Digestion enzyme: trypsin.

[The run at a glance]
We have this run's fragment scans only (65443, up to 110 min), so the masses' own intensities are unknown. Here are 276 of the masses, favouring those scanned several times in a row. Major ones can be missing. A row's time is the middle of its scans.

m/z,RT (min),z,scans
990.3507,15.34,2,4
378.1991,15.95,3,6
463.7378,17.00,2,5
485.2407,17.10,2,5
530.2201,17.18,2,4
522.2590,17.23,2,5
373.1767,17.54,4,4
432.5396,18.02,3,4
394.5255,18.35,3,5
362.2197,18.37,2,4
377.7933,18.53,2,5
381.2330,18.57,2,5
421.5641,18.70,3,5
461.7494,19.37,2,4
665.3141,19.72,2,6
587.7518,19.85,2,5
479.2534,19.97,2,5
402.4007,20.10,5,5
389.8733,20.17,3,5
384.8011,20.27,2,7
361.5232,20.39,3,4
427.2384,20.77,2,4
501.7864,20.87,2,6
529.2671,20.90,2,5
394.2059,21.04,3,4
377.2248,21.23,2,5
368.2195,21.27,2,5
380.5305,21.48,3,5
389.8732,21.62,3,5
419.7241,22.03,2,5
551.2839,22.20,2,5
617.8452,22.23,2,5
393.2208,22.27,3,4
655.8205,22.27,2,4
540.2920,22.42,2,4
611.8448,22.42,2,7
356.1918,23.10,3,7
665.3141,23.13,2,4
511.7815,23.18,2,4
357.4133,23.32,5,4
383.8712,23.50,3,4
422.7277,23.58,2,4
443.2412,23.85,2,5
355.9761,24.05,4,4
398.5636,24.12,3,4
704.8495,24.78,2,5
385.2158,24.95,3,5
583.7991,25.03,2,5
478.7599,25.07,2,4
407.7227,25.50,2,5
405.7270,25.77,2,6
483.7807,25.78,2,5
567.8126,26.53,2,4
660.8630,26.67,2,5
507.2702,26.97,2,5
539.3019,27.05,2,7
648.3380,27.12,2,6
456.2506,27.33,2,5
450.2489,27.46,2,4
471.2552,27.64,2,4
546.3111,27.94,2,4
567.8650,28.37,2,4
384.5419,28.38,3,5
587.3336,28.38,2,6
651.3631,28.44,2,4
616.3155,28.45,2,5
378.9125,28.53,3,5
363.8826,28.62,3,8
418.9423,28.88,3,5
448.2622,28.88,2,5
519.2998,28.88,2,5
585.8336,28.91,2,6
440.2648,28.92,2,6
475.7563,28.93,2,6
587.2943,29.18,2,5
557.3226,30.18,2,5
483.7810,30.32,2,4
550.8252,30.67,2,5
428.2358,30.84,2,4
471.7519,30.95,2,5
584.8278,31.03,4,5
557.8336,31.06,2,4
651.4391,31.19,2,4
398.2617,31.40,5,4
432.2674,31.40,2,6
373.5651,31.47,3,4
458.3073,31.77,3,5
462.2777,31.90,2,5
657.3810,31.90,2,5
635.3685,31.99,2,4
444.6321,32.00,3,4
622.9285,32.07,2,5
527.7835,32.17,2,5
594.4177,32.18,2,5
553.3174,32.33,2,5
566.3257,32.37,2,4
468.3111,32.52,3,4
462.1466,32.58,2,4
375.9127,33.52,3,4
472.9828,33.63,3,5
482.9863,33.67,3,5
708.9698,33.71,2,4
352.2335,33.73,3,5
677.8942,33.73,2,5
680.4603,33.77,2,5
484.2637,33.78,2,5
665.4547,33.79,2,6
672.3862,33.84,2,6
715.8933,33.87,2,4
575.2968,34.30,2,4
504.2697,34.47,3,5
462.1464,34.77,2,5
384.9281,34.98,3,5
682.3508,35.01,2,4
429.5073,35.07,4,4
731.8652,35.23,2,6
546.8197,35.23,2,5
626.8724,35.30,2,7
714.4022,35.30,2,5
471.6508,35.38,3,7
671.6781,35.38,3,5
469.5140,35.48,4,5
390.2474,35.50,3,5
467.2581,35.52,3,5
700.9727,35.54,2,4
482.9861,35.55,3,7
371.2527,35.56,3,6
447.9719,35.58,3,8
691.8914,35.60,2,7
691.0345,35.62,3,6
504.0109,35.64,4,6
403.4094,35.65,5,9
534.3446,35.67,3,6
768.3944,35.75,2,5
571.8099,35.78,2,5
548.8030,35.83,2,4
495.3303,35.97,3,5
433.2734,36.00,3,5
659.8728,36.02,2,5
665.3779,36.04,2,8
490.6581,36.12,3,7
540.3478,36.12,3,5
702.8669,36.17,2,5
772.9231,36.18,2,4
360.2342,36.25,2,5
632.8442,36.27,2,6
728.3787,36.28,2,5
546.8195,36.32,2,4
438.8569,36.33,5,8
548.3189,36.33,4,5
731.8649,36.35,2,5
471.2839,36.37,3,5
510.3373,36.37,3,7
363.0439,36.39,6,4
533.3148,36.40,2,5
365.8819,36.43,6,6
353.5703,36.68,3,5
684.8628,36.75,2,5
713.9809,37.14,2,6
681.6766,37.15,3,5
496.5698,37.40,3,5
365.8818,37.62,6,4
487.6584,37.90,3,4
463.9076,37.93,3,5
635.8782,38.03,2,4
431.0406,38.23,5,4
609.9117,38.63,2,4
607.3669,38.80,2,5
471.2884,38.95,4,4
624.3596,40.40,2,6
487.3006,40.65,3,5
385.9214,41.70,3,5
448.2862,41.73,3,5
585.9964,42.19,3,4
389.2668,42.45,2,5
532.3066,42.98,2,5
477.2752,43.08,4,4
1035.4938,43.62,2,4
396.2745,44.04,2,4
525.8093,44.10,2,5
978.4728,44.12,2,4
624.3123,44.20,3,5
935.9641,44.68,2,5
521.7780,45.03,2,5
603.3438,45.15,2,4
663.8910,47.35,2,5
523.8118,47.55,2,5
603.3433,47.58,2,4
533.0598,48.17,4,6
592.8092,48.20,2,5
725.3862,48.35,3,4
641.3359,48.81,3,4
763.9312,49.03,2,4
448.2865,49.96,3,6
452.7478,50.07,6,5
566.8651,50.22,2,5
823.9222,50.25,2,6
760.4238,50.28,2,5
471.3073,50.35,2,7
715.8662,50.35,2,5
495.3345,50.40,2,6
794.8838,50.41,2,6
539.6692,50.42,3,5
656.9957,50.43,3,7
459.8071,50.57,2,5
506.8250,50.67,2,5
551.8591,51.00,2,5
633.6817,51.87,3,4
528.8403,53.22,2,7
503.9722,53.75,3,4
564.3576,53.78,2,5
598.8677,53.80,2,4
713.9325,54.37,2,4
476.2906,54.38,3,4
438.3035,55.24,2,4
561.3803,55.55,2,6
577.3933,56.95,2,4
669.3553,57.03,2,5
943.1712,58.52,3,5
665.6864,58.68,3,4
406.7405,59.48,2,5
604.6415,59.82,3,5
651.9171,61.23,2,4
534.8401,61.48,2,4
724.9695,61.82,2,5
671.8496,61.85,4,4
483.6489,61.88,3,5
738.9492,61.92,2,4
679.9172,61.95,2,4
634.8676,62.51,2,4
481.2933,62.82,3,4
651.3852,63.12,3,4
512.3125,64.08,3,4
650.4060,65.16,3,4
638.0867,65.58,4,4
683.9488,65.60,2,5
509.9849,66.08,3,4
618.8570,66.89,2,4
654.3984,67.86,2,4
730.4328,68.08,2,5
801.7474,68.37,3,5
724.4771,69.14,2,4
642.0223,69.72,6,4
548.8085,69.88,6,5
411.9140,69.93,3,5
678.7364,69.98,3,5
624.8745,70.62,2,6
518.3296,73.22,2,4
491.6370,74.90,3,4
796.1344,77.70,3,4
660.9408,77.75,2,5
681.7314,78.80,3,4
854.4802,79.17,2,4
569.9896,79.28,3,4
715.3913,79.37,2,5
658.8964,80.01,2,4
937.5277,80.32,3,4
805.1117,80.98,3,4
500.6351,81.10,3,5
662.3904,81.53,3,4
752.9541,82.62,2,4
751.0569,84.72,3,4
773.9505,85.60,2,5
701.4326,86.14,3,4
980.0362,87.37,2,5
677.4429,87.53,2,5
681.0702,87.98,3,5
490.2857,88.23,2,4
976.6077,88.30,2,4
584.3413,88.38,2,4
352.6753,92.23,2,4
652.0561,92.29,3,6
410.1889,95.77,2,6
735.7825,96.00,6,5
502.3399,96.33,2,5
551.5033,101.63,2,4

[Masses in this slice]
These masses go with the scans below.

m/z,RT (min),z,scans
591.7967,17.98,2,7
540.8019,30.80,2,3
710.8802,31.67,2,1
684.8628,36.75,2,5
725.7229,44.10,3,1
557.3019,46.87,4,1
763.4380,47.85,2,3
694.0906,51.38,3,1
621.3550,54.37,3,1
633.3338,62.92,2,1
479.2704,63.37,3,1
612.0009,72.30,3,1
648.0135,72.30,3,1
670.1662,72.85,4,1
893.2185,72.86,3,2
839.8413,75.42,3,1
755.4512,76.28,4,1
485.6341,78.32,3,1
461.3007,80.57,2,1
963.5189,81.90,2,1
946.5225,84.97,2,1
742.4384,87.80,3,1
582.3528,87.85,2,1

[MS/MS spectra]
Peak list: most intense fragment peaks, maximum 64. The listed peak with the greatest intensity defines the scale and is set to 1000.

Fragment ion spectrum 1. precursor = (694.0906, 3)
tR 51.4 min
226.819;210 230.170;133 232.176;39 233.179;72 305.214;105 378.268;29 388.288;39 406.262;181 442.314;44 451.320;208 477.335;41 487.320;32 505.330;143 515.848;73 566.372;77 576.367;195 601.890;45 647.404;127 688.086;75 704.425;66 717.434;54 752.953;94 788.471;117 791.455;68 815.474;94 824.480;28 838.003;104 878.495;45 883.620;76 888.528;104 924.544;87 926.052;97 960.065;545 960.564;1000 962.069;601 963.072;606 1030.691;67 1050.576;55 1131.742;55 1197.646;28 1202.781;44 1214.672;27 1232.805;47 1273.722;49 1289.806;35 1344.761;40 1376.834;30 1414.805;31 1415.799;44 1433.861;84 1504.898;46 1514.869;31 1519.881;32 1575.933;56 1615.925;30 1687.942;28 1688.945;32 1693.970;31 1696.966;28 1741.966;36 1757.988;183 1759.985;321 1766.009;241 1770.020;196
Assignments: 451.320 y1, 576.367 b3, 406.262 b1, 505.330 b2, 647.404 b4, 788.471 y10++, 305.214 whole tag, 838.003 y11++, 752.953 y9++, 815.474 b11++, 1433.861 y8, 566.372 y4++, 883.620 y2, 688.086 prec-H2O+++, 515.848 y3++, 791.455 b6, 1030.691 y3, 704.425 b5, 1575.933 y10, 1131.742 y4, 1050.576 b9, 717.434 y8++, 1504.898 y9, 601.890 y5++, 878.495 b7, 442.314 y2++, 1202.781 y5, 477.335 a2, 1289.806 y6, 487.320 b2-H2O, 1376.834 y7, 378.268 a1, 1197.646 b10
Putative IDs:
* (tmtpro)-TVAAGSSATFK(tmtpro)K(tmtpro)	99%

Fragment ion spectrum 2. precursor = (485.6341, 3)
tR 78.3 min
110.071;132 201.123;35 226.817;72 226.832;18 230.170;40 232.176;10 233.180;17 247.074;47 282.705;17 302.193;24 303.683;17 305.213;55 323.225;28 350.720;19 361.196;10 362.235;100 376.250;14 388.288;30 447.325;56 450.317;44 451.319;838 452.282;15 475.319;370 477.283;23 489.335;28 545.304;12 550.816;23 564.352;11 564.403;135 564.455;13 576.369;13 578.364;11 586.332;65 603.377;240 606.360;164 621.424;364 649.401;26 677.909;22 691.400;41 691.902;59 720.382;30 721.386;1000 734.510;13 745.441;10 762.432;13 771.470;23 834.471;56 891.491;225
Assignments: 721.386 b4, 451.319 y1, 475.319 b2, 621.424 y3, 891.491 b6, 606.360 b3, 564.403 y2, 362.235 b1, 447.325 a2, 834.471 b5, 305.213 whole tag, 247.074 int(MD), 282.705 y2++, 734.510 y4, 578.364 a3
Putative IDs:
* (tmtpro)-GLMDIGIK(tmtpro)	99%

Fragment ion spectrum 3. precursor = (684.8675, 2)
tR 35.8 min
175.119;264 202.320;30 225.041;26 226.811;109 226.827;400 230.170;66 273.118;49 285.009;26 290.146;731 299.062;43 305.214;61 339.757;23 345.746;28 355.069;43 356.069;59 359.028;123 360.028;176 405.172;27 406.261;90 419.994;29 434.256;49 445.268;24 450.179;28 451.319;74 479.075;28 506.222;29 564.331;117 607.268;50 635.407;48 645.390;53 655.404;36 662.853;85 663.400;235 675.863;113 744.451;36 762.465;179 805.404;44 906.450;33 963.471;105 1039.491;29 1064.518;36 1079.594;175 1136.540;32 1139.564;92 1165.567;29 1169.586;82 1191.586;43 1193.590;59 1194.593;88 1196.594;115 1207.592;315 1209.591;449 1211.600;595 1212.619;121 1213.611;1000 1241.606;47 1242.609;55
Assignments: 290.146 y2, 175.119 y1, 663.400 b4, 762.465 b5, 1079.594 b8, 564.331 b3, 675.863 prec-H2O++, 963.471 y9, 406.261 b1, 305.214 whole tag, 645.390 b4-H2O, 607.268 y5, 273.118 y2-NH3, 635.407 a4, 805.404 y7, 744.451 b5-H2O, 906.450 y8, 506.222 y4, 405.172 y3, 445.268 b2-H2O
Putative IDs:
* (tmtpro)-TGTVVTTDDR	99%

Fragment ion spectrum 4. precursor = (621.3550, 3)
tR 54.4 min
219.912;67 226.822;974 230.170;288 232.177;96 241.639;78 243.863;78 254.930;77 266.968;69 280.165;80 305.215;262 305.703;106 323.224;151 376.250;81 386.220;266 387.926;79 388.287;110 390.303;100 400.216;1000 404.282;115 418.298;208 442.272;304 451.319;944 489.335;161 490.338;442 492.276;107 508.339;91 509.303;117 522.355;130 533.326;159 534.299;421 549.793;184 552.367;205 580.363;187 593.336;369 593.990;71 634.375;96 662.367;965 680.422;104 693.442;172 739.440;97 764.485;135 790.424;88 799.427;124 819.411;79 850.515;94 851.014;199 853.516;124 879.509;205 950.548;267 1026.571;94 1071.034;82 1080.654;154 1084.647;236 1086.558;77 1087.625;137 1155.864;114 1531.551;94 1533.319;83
Assignments: 400.216 b4++, 662.367 b3, 451.319 y1, 950.548 y6, 305.215 whole tag, 879.509 y5, 580.363 y2, 549.793 b7++, 693.442 y3, 533.326 b2, 764.485 y4, 799.427 b4, 404.282 b1, 492.276 b6++, 634.375 a3
Putative IDs:
* (tmtpro)-VEEHIADALEK(tmtpro)	99%

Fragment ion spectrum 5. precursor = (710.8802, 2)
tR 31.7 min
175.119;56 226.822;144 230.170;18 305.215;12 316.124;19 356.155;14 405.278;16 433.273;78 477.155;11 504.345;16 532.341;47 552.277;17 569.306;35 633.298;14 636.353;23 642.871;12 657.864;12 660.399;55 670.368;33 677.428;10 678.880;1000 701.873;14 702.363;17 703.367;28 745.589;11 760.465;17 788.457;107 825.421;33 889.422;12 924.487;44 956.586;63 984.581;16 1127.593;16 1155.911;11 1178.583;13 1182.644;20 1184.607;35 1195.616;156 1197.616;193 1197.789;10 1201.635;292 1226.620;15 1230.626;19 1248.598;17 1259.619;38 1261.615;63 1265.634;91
Assignments: 678.880 prec-CH4SO++, 788.457 b4, 433.273 b1, 956.586 a6, 175.119 y1, 660.399 b3, 532.341 b2, 924.487 y8-CH4SO, 569.306 y5-CH4SO, 825.421 y7-CH4SO, 1182.644 b8-CH4SO, 760.465 a4, 702.363 prec-NH3++, 984.581 b6, 405.278 a1, 504.345 a2, 701.873 prec-H2O++, 633.298 y5, 305.215 whole tag, 889.422 y7
Putative IDs:
* (tmtpro)-QVQQPVM(ox)DR	90%

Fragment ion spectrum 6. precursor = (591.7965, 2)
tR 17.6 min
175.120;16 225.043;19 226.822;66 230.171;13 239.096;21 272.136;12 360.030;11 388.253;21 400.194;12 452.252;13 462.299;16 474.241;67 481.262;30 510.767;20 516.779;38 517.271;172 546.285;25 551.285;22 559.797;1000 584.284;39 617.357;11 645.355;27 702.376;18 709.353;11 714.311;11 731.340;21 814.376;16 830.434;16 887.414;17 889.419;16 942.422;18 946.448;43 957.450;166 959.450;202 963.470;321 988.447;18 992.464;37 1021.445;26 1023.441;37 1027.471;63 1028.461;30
Assignments: 559.797 prec-CH4SO++, 474.241 y4, 645.355 b3-CH4SO, 731.340 y6, 702.376 b4-CH4SO, 175.120 y1, 830.434 b5-CH4SO, 452.252 b1, 400.194 y3-NH3, 272.136 y2-NH3, 714.311 y6-NH3, 709.353 b3
Putative IDs:
* (tmtpro)-M(ox)QEGQNR	90%

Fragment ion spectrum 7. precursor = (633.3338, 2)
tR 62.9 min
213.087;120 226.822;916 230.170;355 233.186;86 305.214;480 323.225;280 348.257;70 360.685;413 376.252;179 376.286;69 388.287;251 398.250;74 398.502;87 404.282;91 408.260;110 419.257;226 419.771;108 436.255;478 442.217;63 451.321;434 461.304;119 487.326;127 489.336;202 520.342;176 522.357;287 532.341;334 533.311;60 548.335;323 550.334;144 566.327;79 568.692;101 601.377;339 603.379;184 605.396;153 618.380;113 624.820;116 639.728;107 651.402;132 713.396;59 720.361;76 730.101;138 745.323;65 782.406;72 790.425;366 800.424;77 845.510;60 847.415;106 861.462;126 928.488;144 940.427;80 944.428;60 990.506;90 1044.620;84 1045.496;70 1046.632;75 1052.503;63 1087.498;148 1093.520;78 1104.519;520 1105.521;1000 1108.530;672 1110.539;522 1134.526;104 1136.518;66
Assignments: 305.214 whole tag, 419.257 b1, 928.488 b6, 624.820 prec-NH3++, 847.415 y7, 566.327 b2, 800.424 b4, 782.406 b4-H2O, 713.396 b3
Putative IDs:
* (tmtpro)-NFFSAGYR	70%

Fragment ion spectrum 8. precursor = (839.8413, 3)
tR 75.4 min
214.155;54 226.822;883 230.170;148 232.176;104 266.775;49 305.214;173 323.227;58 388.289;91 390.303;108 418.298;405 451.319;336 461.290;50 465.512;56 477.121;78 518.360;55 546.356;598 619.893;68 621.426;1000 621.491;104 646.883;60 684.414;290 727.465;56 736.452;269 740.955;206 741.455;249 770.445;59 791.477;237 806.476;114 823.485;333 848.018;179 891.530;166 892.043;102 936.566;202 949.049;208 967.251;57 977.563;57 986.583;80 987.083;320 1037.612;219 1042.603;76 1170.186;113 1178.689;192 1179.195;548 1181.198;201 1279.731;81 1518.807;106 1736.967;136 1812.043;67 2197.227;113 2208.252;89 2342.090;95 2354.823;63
Assignments: 621.426 y3, 546.356 b2, 418.298 b1, 451.319 y1, 823.485 y5, 684.414 b6++, 736.452 y4, 741.455 b7++ iso1, 791.477 b8++, 1037.612 y7, 949.049 b11++, 740.955 b7++, 936.566 y6, 848.018 b9++, 305.214 whole tag, 891.530 b10++, 806.476 b4, 390.303 a1, 1279.731 y9, 986.583 y12++, 619.893 b5++, 977.563 b12++, 518.360 a2
Putative IDs:
* (tmtpro)-LQPYK(tmtpro)EITLSN(deam)GLK(tmtpro)	99%

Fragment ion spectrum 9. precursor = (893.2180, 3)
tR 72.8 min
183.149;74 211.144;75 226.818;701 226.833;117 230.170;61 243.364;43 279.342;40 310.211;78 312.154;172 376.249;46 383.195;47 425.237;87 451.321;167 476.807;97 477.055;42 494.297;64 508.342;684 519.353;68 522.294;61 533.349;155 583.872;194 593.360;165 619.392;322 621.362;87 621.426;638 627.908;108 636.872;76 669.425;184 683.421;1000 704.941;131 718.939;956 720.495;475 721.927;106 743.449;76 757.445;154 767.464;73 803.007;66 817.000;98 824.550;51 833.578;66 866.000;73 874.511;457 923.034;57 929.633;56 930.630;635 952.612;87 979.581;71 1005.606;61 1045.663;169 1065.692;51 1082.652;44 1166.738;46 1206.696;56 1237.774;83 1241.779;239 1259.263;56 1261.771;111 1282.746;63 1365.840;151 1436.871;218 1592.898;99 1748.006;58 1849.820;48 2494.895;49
Assignments: 683.421 b7++, 718.939 b8++, 508.342 y2, 621.426 y3, 930.630 y6, 720.495 y4, 874.511 b11++, 619.392 b6++, 1241.779 y9, 1436.871 b8, 583.872 b5++, 312.154 int(PVD), 1045.663 y7, 451.321 y1, 533.349 b4++, 1365.840 b7, 817.000 b10++, 476.807 b3++, 425.237 int(VDPI), 952.612 b3, 621.362 int(PVDPIV), 1237.774 b6, 310.211 int(PIV), 211.144 int(PI), 183.149 int(PI-CO), 767.464 b9++, 866.000 b11-NH3++, 979.581 b13++, 833.578 y5, 522.294 int(PVDPI), 1748.006 b11, 923.034 b12++, 824.550 b2, 1065.692 b4, 383.195 int(APVD), 1166.738 b5
Putative IDs:
* (tmtpro)-SK(tmtpro)QLTAQAPVDPIVLGK(tmtpro)	99%

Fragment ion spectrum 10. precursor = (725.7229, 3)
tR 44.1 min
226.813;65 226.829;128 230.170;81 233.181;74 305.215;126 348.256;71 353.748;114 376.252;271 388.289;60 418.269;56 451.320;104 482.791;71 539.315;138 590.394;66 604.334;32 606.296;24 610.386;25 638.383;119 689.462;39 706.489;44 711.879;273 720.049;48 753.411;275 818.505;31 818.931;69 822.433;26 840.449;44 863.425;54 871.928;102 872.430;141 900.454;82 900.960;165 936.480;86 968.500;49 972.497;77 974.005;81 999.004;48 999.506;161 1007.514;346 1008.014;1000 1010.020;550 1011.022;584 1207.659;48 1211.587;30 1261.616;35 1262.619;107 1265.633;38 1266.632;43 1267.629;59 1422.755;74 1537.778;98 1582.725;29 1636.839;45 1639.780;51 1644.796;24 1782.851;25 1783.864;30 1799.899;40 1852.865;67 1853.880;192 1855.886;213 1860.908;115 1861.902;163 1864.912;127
Assignments: 753.411 b4, 711.879 y9++, 376.252 b1, 900.960 y12++ iso1, 539.315 b2, 305.215 whole tag, 638.383 b3, 353.748 y3++, 451.320 y1, 1537.778 y10, 900.454 y12++, 1422.755 y9, 482.791 y5++, 348.256 a1, 818.931 y11++, 590.394 y2-NH3, 418.269 y4++, 968.500 b6, 720.049 prec-NH3+++, 1207.659 y7, 1636.839 y11, 706.489 y3, 840.449 b5, 1799.899 y12, 689.462 y3-NH3, 604.334 y7++, 818.505 y4-NH3, 1211.587 b8, 822.433 b5-H2O, 610.386 a3
Putative IDs:
* (tmtpro)-AYVDSQNEEEVRK(tmtpro)	99%

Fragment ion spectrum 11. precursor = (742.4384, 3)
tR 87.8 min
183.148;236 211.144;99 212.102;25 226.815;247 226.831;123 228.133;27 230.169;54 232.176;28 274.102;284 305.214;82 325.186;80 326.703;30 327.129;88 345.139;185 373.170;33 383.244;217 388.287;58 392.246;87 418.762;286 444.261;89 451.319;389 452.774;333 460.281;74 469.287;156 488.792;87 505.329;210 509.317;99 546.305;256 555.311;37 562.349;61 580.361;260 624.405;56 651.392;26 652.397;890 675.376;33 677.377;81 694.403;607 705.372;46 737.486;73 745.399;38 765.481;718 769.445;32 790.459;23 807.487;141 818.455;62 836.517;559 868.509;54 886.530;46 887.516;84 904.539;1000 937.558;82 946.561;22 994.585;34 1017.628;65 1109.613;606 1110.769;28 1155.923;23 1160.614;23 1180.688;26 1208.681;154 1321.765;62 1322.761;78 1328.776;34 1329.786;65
Assignments: 904.539 y5, 652.397 b3, 765.481 b4, 694.403 y3, 1109.613 b8, 836.517 b5, 451.319 y1, 452.774 y5++, 274.102 int(TGD), 580.361 y2, 183.148 int(LP-CO), 505.329 b2, 345.139 int(ATGD), 1208.681 b9, 807.487 y4, 211.144 int(LP), 509.317 y6++, 444.261 y5-NH3++, 392.246 b1, 887.516 y5-NH3, 305.214 whole tag, 937.558 b6, 677.377 y3-NH3, 325.186 int(PLN), 1322.761 b10 iso1, 737.486 a4, 1017.628 y6, 1321.765 b10, 562.349 y2-H2O, 624.405 a3, 886.530 y5-H2O, 994.585 b7, 373.170 int(TGDV), 228.133 int(LN), 1180.688 a9, 790.459 y4-NH3
Putative IDs:
* (tmtpro)-SLFLATGDVLPLNEK(tmtpro)	99%

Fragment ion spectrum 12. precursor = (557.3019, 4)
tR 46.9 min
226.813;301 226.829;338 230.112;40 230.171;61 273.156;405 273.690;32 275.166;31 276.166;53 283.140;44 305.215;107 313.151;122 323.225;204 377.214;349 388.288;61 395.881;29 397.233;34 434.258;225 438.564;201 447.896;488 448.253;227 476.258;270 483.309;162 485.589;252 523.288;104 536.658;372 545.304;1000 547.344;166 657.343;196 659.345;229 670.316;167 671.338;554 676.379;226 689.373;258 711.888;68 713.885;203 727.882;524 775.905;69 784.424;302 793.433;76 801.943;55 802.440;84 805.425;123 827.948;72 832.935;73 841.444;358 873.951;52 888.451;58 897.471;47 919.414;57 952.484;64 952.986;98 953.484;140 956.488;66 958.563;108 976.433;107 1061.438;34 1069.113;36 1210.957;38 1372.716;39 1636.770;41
Assignments: 545.304 y5, 671.338 b8++, 727.882 b9++, 447.896 b8+++, 273.156 y5++, 841.444 b11++, 377.214 y3, 784.424 b10++, 485.589 b9+++, 659.345 y6, 448.253 y4, 676.379 b3, 434.258 b1, 547.344 b2, 805.425 b4, 305.215 whole tag, 523.288 b10+++, 832.935 b11-NH3++, 775.905 y13++, 888.451 y15-NH3++, 276.166 y2, 283.140 int(NPA)
Putative IDs:
* (tmtpro)-ELEEHNRELLNPATTR	99%

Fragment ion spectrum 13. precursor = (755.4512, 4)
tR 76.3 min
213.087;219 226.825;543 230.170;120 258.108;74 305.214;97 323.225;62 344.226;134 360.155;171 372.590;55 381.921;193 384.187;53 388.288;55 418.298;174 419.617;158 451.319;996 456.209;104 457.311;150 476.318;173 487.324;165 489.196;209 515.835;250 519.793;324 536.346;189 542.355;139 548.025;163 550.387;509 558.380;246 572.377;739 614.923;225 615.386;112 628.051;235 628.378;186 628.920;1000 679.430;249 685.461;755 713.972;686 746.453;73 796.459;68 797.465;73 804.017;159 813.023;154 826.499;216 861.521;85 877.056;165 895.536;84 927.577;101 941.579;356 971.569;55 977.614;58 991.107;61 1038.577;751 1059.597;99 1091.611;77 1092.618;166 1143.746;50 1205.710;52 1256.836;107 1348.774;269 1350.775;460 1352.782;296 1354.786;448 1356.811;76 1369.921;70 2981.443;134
Assignments: 628.920 b6++, 451.319 y1, 685.461 b7++, 1038.577 y6, 572.377 b5++, 713.972 b8++, 550.387 y2, 941.579 b12++, 519.793 y6++, 515.835 b4++, 679.430 y3, 628.051 b12+++, 213.087 int(PD), 826.499 y4, 489.196 int(PDFE), 381.921 b5+++, 476.318 b8+++, 360.155 int(PDF), 877.056 b11++, 487.324 b3++, 804.017 b10-H2O++, 419.617 b6+++, 813.023 b10++, 457.311 b7+++, 542.355 b10+++, 344.226 b4+++, 1256.836 b6, 456.209 int(PTQE), 305.214 whole tag, 258.108 int(QE), 1369.921 b7, 991.107 b13++, 384.187 int(GPTQ), 1143.746 b5
Putative IDs:
* (tmtpro)-K(tmtpro)VHGLILGPTQEVPDFEVK(tmtpro)	99%

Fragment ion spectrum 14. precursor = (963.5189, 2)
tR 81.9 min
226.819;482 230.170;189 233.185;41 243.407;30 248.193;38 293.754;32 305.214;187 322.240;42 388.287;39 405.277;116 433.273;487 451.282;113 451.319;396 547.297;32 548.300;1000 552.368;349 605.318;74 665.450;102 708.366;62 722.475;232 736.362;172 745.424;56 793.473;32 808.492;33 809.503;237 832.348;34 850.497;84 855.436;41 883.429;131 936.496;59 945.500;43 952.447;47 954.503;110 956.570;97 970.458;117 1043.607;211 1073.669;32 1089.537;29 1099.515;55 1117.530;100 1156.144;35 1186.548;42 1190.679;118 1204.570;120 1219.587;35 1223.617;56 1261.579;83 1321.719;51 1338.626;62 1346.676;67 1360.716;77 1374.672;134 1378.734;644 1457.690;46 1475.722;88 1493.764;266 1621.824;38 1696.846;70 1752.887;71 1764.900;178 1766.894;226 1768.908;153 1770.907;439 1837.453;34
Assignments: 548.300 b2, 1378.734 y10, 433.273 b1, 451.319 y1, 552.368 y2, 1493.764 y11, 809.503 y5, 722.475 y4, 1043.607 y7, 305.214 whole tag, 736.362 b4, 1374.672 b10, 883.429 b5, 1204.570 b8, 1190.679 y8, 970.458 b6, 405.277 a1, 954.503 prec-H2O++, 665.450 y3, 1117.530 b7, 956.570 y6, 1475.722 b11, 1261.579 b9, 1360.716 y10-H2O, 605.318 b3, 1346.676 a10, 708.366 a4, 1099.515 b7-H2O, 1321.719 y9, 952.447 b6-H2O, 1457.690 b11-H2O, 1186.548 b8-H2O, 855.436 a5, 1089.537 a7
Putative IDs:
* (tmtpro)-QN(deam)GMFSFSGLTK(tmtpro)	99%

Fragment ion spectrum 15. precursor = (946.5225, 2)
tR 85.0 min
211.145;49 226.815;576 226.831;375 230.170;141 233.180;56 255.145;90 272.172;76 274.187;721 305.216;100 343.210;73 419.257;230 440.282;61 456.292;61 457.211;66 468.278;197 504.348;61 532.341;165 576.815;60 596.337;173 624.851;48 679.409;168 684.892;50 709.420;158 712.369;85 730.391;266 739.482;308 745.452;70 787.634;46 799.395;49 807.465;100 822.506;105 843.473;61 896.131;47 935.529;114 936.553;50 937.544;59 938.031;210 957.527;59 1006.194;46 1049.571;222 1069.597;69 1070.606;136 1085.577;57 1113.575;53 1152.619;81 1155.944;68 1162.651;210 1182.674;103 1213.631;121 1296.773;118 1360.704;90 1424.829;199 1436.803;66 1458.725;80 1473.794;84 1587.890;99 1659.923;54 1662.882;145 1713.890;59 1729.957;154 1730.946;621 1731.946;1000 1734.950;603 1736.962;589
Assignments: 274.187 y2, 730.391 y6, 419.257 b1, 1049.571 b6, 1162.651 b7, 679.409 b3, 532.341 b2, 1213.631 y10, 935.529 b5, 305.216 whole tag, 807.465 b4, 1360.704 y11, 1473.794 y12, 457.211 int(PLMD), 504.348 a2, 843.473 y7, 957.527 y8, 1085.577 y9
Putative IDs:
* (tmtpro)-NLFQQNIPLMDVR	99%
Likely also present: (tmtpro)-YQLLNTDLVAIAPR [z=2] - 272.172 y2, 343.210 y3, 456.292 y4, 596.337 b2, 709.420 b3, 739.482 y7, 822.506 b4, 936.553 b5, 1069.597 y10, 1152.619 b7

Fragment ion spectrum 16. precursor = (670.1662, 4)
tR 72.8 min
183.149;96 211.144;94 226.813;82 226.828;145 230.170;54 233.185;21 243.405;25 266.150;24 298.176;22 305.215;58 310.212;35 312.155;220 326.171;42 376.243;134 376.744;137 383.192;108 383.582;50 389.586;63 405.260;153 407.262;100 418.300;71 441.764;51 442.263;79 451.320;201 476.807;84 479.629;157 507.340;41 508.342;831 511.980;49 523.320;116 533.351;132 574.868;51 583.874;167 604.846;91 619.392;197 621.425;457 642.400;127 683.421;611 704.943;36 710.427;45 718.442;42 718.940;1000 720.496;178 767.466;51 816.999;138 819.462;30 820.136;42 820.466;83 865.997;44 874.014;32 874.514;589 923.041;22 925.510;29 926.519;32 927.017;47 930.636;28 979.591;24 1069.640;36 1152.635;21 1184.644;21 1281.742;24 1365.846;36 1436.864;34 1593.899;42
Same neutral mass as scan 9, in a different charge state and at about the same time. Recurring here: that scan's b11++, b12++, b13++, y1, y2, y3, y4 and y6.
Assignments: 718.940 b8++, 508.342 y2, 683.421 b7++, 874.514 b11++, 621.425 y3, 312.155 int(PVD), 451.320 y1, 619.392 b6++, 720.496 y4, 583.874 b5++, 816.999 b10++, 533.351 b4++, 383.192 int(APVD), 183.149 int(PI-CO), 211.144 int(PI), 476.807 b3++, 305.215 whole tag, 767.466 b9++, 574.868 b5-H2O++, 710.427 b8-NH3++, 865.997 b11-NH3++, 326.171 int(DPI), 1365.846 b7, 310.212 int(PIV), 1436.864 b8, 930.636 y6, 979.591 b13++, 923.041 b12++
Putative IDs:
* (tmtpro)-SK(tmtpro)QLTAQAPVDPIVLGK(tmtpro)	99%

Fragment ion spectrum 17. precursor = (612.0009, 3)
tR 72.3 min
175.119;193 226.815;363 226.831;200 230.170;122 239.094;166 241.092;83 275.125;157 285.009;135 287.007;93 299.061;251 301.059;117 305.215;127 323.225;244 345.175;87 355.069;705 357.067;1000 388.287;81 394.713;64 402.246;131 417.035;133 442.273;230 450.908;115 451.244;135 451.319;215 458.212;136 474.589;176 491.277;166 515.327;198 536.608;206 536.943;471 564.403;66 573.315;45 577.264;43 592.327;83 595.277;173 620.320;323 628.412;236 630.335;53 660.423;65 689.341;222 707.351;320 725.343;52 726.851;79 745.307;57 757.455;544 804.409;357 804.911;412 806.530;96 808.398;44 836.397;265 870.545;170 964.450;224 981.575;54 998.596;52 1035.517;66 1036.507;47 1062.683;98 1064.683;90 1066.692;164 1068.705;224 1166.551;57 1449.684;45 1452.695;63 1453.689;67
Assignments: 757.455 y6, 620.320 b3, 707.351 b4, 836.397 b5, 628.412 y5, 964.450 b6, 689.341 b4-H2O, 515.327 y4, 175.119 y1, 870.545 y7, 491.277 b2, 402.246 y3, 305.215 whole tag, 592.327 a3, 981.575 y8-NH3, 998.596 y8, 808.398 a5
Putative IDs:
* (tmtpro)-GEESEQIELLNIR	99%

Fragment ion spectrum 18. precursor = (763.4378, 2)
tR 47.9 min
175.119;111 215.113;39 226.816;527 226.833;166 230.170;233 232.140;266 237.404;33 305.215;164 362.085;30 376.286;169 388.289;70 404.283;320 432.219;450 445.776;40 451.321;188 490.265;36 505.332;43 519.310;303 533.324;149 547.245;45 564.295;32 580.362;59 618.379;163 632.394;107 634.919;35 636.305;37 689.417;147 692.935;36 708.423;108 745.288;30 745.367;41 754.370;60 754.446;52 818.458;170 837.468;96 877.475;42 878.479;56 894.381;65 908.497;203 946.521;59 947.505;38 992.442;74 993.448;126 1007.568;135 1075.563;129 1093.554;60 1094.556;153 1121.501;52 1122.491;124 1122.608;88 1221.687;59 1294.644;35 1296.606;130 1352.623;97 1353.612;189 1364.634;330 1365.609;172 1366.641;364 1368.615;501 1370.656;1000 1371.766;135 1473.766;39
Assignments: 404.283 b1, 519.310 b2, 908.497 y5, 451.321 y1, 818.458 b5, 376.286 a1, 305.215 whole tag, 618.379 b3, 689.417 b4, 1007.568 y6, 1075.563 b7, 708.423 y3, 837.468 y4, 1122.608 y7, 946.521 b6, 580.362 y2, 754.446 prec-H2O++
Putative IDs:
* (tmtpro)-VDVAEQQ(deam)K(tmtpro)	99%

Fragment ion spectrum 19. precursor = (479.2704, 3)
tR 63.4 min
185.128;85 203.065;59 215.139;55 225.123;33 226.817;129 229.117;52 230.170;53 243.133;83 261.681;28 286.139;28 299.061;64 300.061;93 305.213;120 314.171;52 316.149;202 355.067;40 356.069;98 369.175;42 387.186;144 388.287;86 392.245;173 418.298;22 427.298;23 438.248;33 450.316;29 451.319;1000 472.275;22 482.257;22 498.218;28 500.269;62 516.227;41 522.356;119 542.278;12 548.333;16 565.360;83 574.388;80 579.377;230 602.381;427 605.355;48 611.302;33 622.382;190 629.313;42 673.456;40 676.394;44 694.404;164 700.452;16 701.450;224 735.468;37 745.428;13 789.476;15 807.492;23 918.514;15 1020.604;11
Assignments: 451.319 y1, 579.377 y3, 316.149 b3, 694.404 y4, 387.186 b4, 305.213 whole tag, 522.356 y2, 185.128 int(LA), 243.133 int(LE), 500.269 b5, 203.065 b2, 215.139 int(LE-CO), 229.117 int(DL), 314.171 int(ALE), 676.394 y4-H2O, 629.313 b6, 369.175 b4-H2O, 225.123 int(LE-H2O), 611.302 b6-H2O, 286.139 int(LDG), 261.681 y2++, 807.492 y5, 472.275 a5, 482.257 b5-H2O, 789.476 y5-H2O, 918.514 y6-H2O
Putative IDs:
* SDLALELDGAK(tmtpro)	99%

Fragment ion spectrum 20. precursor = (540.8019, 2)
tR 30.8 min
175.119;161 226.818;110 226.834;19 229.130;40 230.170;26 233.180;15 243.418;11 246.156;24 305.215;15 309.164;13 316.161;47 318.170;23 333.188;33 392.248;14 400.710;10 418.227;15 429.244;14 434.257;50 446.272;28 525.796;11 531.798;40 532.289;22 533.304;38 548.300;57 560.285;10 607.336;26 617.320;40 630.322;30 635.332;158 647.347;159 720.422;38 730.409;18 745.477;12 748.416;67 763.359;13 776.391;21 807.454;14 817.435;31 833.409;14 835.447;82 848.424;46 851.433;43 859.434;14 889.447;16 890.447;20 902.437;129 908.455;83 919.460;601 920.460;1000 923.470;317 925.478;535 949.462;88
Assignments: 175.119 y1, 647.347 y6, 635.332 b3, 835.447 b5, 748.416 b4, 548.300 b2, 434.257 b1, 316.161 y3-NH3, 617.320 b3-H2O, 531.798 prec-H2O++, 229.130 y2-NH3, 533.304 y5, 720.422 a4, 333.188 y3, 817.435 b5-H2O, 630.322 y6-NH3, 446.272 y4, 607.336 a3, 246.156 y2, 532.289 prec-NH3++, 730.409 b4-H2O, 305.215 whole tag, 807.454 a5, 429.244 y4-NH3
Putative IDs:
* (tmtpro)-ENSLSAR	99%

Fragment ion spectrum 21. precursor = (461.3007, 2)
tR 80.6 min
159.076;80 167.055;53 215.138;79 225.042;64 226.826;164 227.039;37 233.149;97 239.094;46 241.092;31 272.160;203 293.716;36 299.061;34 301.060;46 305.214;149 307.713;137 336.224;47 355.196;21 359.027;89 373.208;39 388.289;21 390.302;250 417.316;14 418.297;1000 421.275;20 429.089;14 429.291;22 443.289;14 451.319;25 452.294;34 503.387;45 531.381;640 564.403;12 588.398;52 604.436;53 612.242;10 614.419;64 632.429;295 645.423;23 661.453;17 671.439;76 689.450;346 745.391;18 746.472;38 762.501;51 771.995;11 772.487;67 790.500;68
Assignments: no assignments
Putative IDs: unidentified

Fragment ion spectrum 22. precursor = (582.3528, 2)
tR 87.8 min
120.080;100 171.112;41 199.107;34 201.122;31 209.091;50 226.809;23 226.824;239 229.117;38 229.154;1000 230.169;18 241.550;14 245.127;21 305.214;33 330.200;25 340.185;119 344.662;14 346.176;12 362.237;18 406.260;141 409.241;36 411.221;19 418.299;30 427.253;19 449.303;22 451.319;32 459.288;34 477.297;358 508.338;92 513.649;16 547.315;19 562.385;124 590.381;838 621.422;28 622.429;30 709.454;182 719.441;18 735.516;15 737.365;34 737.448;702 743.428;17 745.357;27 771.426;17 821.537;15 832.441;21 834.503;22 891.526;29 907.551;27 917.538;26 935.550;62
Assignments: 229.154 y2, 590.381 b3, 737.448 b4, 477.297 b2, 709.454 a4, 406.260 b1, 562.385 a3, 120.080 imm(F), 935.550 b6, 171.112 int(PT-CO), 409.241 y4-H2O, 199.107 int(PT), 459.288 b2-H2O, 305.214 whole tag, 907.551 a6, 917.538 b6-H2O, 330.200 y3, 834.503 b5, 449.303 a2, 245.127 int(FP), 427.253 y4, 719.441 b4-H2O, 346.176 int(FPT)
Putative IDs:
* (tmtpro)-TALFPTPL	99%

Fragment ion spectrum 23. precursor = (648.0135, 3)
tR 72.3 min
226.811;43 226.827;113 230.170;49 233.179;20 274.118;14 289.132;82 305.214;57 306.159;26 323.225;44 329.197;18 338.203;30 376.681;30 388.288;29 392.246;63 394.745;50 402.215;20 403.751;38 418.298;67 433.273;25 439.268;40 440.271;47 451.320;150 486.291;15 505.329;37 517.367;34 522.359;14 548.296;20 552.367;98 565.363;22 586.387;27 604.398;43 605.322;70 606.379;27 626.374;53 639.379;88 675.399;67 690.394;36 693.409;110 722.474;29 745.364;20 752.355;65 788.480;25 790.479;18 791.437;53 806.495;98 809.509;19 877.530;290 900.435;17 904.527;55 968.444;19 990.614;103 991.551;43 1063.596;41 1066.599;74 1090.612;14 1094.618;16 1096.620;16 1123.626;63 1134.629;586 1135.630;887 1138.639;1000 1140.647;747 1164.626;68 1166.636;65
Relative to scan 14, this peptide measures about 16.00 Da heavier. Shared peaks include scan 14's b1, b2, b3, y1, y2, y4 and y5. Moved by the same mass: scan 14's b4 to 752.355.
Assignments: 451.320 y1, 552.367 y2, 605.322 b3, 752.355 b4, 305.214 whole tag, 722.474 y4, 433.273 b1, 548.296 b2, 968.444 b6-H2O, 809.509 y5
Putative IDs:
* (tmtpro)-QN(deam)GM(ox)FSFSGLTK(tmtpro)	80%

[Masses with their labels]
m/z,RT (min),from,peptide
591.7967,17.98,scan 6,(tmtpro)-M(ox)QEGQNR
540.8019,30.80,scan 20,(tmtpro)-ENSLSAR
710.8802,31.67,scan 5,(tmtpro)-QVQQPVM(ox)DR
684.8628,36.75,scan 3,(tmtpro)-TGTVVTTDDR
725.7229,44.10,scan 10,(tmtpro)-AYVDSQNEEEVRK(tmtpro)
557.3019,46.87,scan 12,(tmtpro)-ELEEHNRELLNPATTR
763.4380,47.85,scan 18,(tmtpro)-VDVAEQQ(deam)K(tmtpro)
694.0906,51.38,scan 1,(tmtpro)-TVAAGSSATFK(tmtpro)K(tmtpro)
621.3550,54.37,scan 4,(tmtpro)-VEEHIADALEK(tmtpro)
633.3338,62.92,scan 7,(tmtpro)-NFFSAGYR (uncertain)
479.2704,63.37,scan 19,SDLALELDGAK(tmtpro)
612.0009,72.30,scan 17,(tmtpro)-GEESEQIELLNIR
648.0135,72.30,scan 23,(tmtpro)-QN(deam)GM(ox)FSFSGLTK(tmtpro) (uncertain)
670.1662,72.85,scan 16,(tmtpro)-SK(tmtpro)QLTAQAPVDPIVLGK(tmtpro)
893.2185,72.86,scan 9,(tmtpro)-SK(tmtpro)QLTAQAPVDPIVLGK(tmtpro)
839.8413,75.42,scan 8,(tmtpro)-LQPYK(tmtpro)EITLSN(deam)GLK(tmtpro)
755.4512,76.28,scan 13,(tmtpro)-K(tmtpro)VHGLILGPTQEVPDFEVK(tmtpro)
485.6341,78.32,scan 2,(tmtpro)-GLMDIGIK(tmtpro)
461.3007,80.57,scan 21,unassigned
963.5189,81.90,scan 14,(tmtpro)-QN(deam)GMFSFSGLTK(tmtpro)
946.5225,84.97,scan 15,(tmtpro)-NLFQQNIPLMDVR
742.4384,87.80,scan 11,(tmtpro)-SLFLATGDVLPLNEK(tmtpro)
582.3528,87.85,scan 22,(tmtpro)-TALFPTPL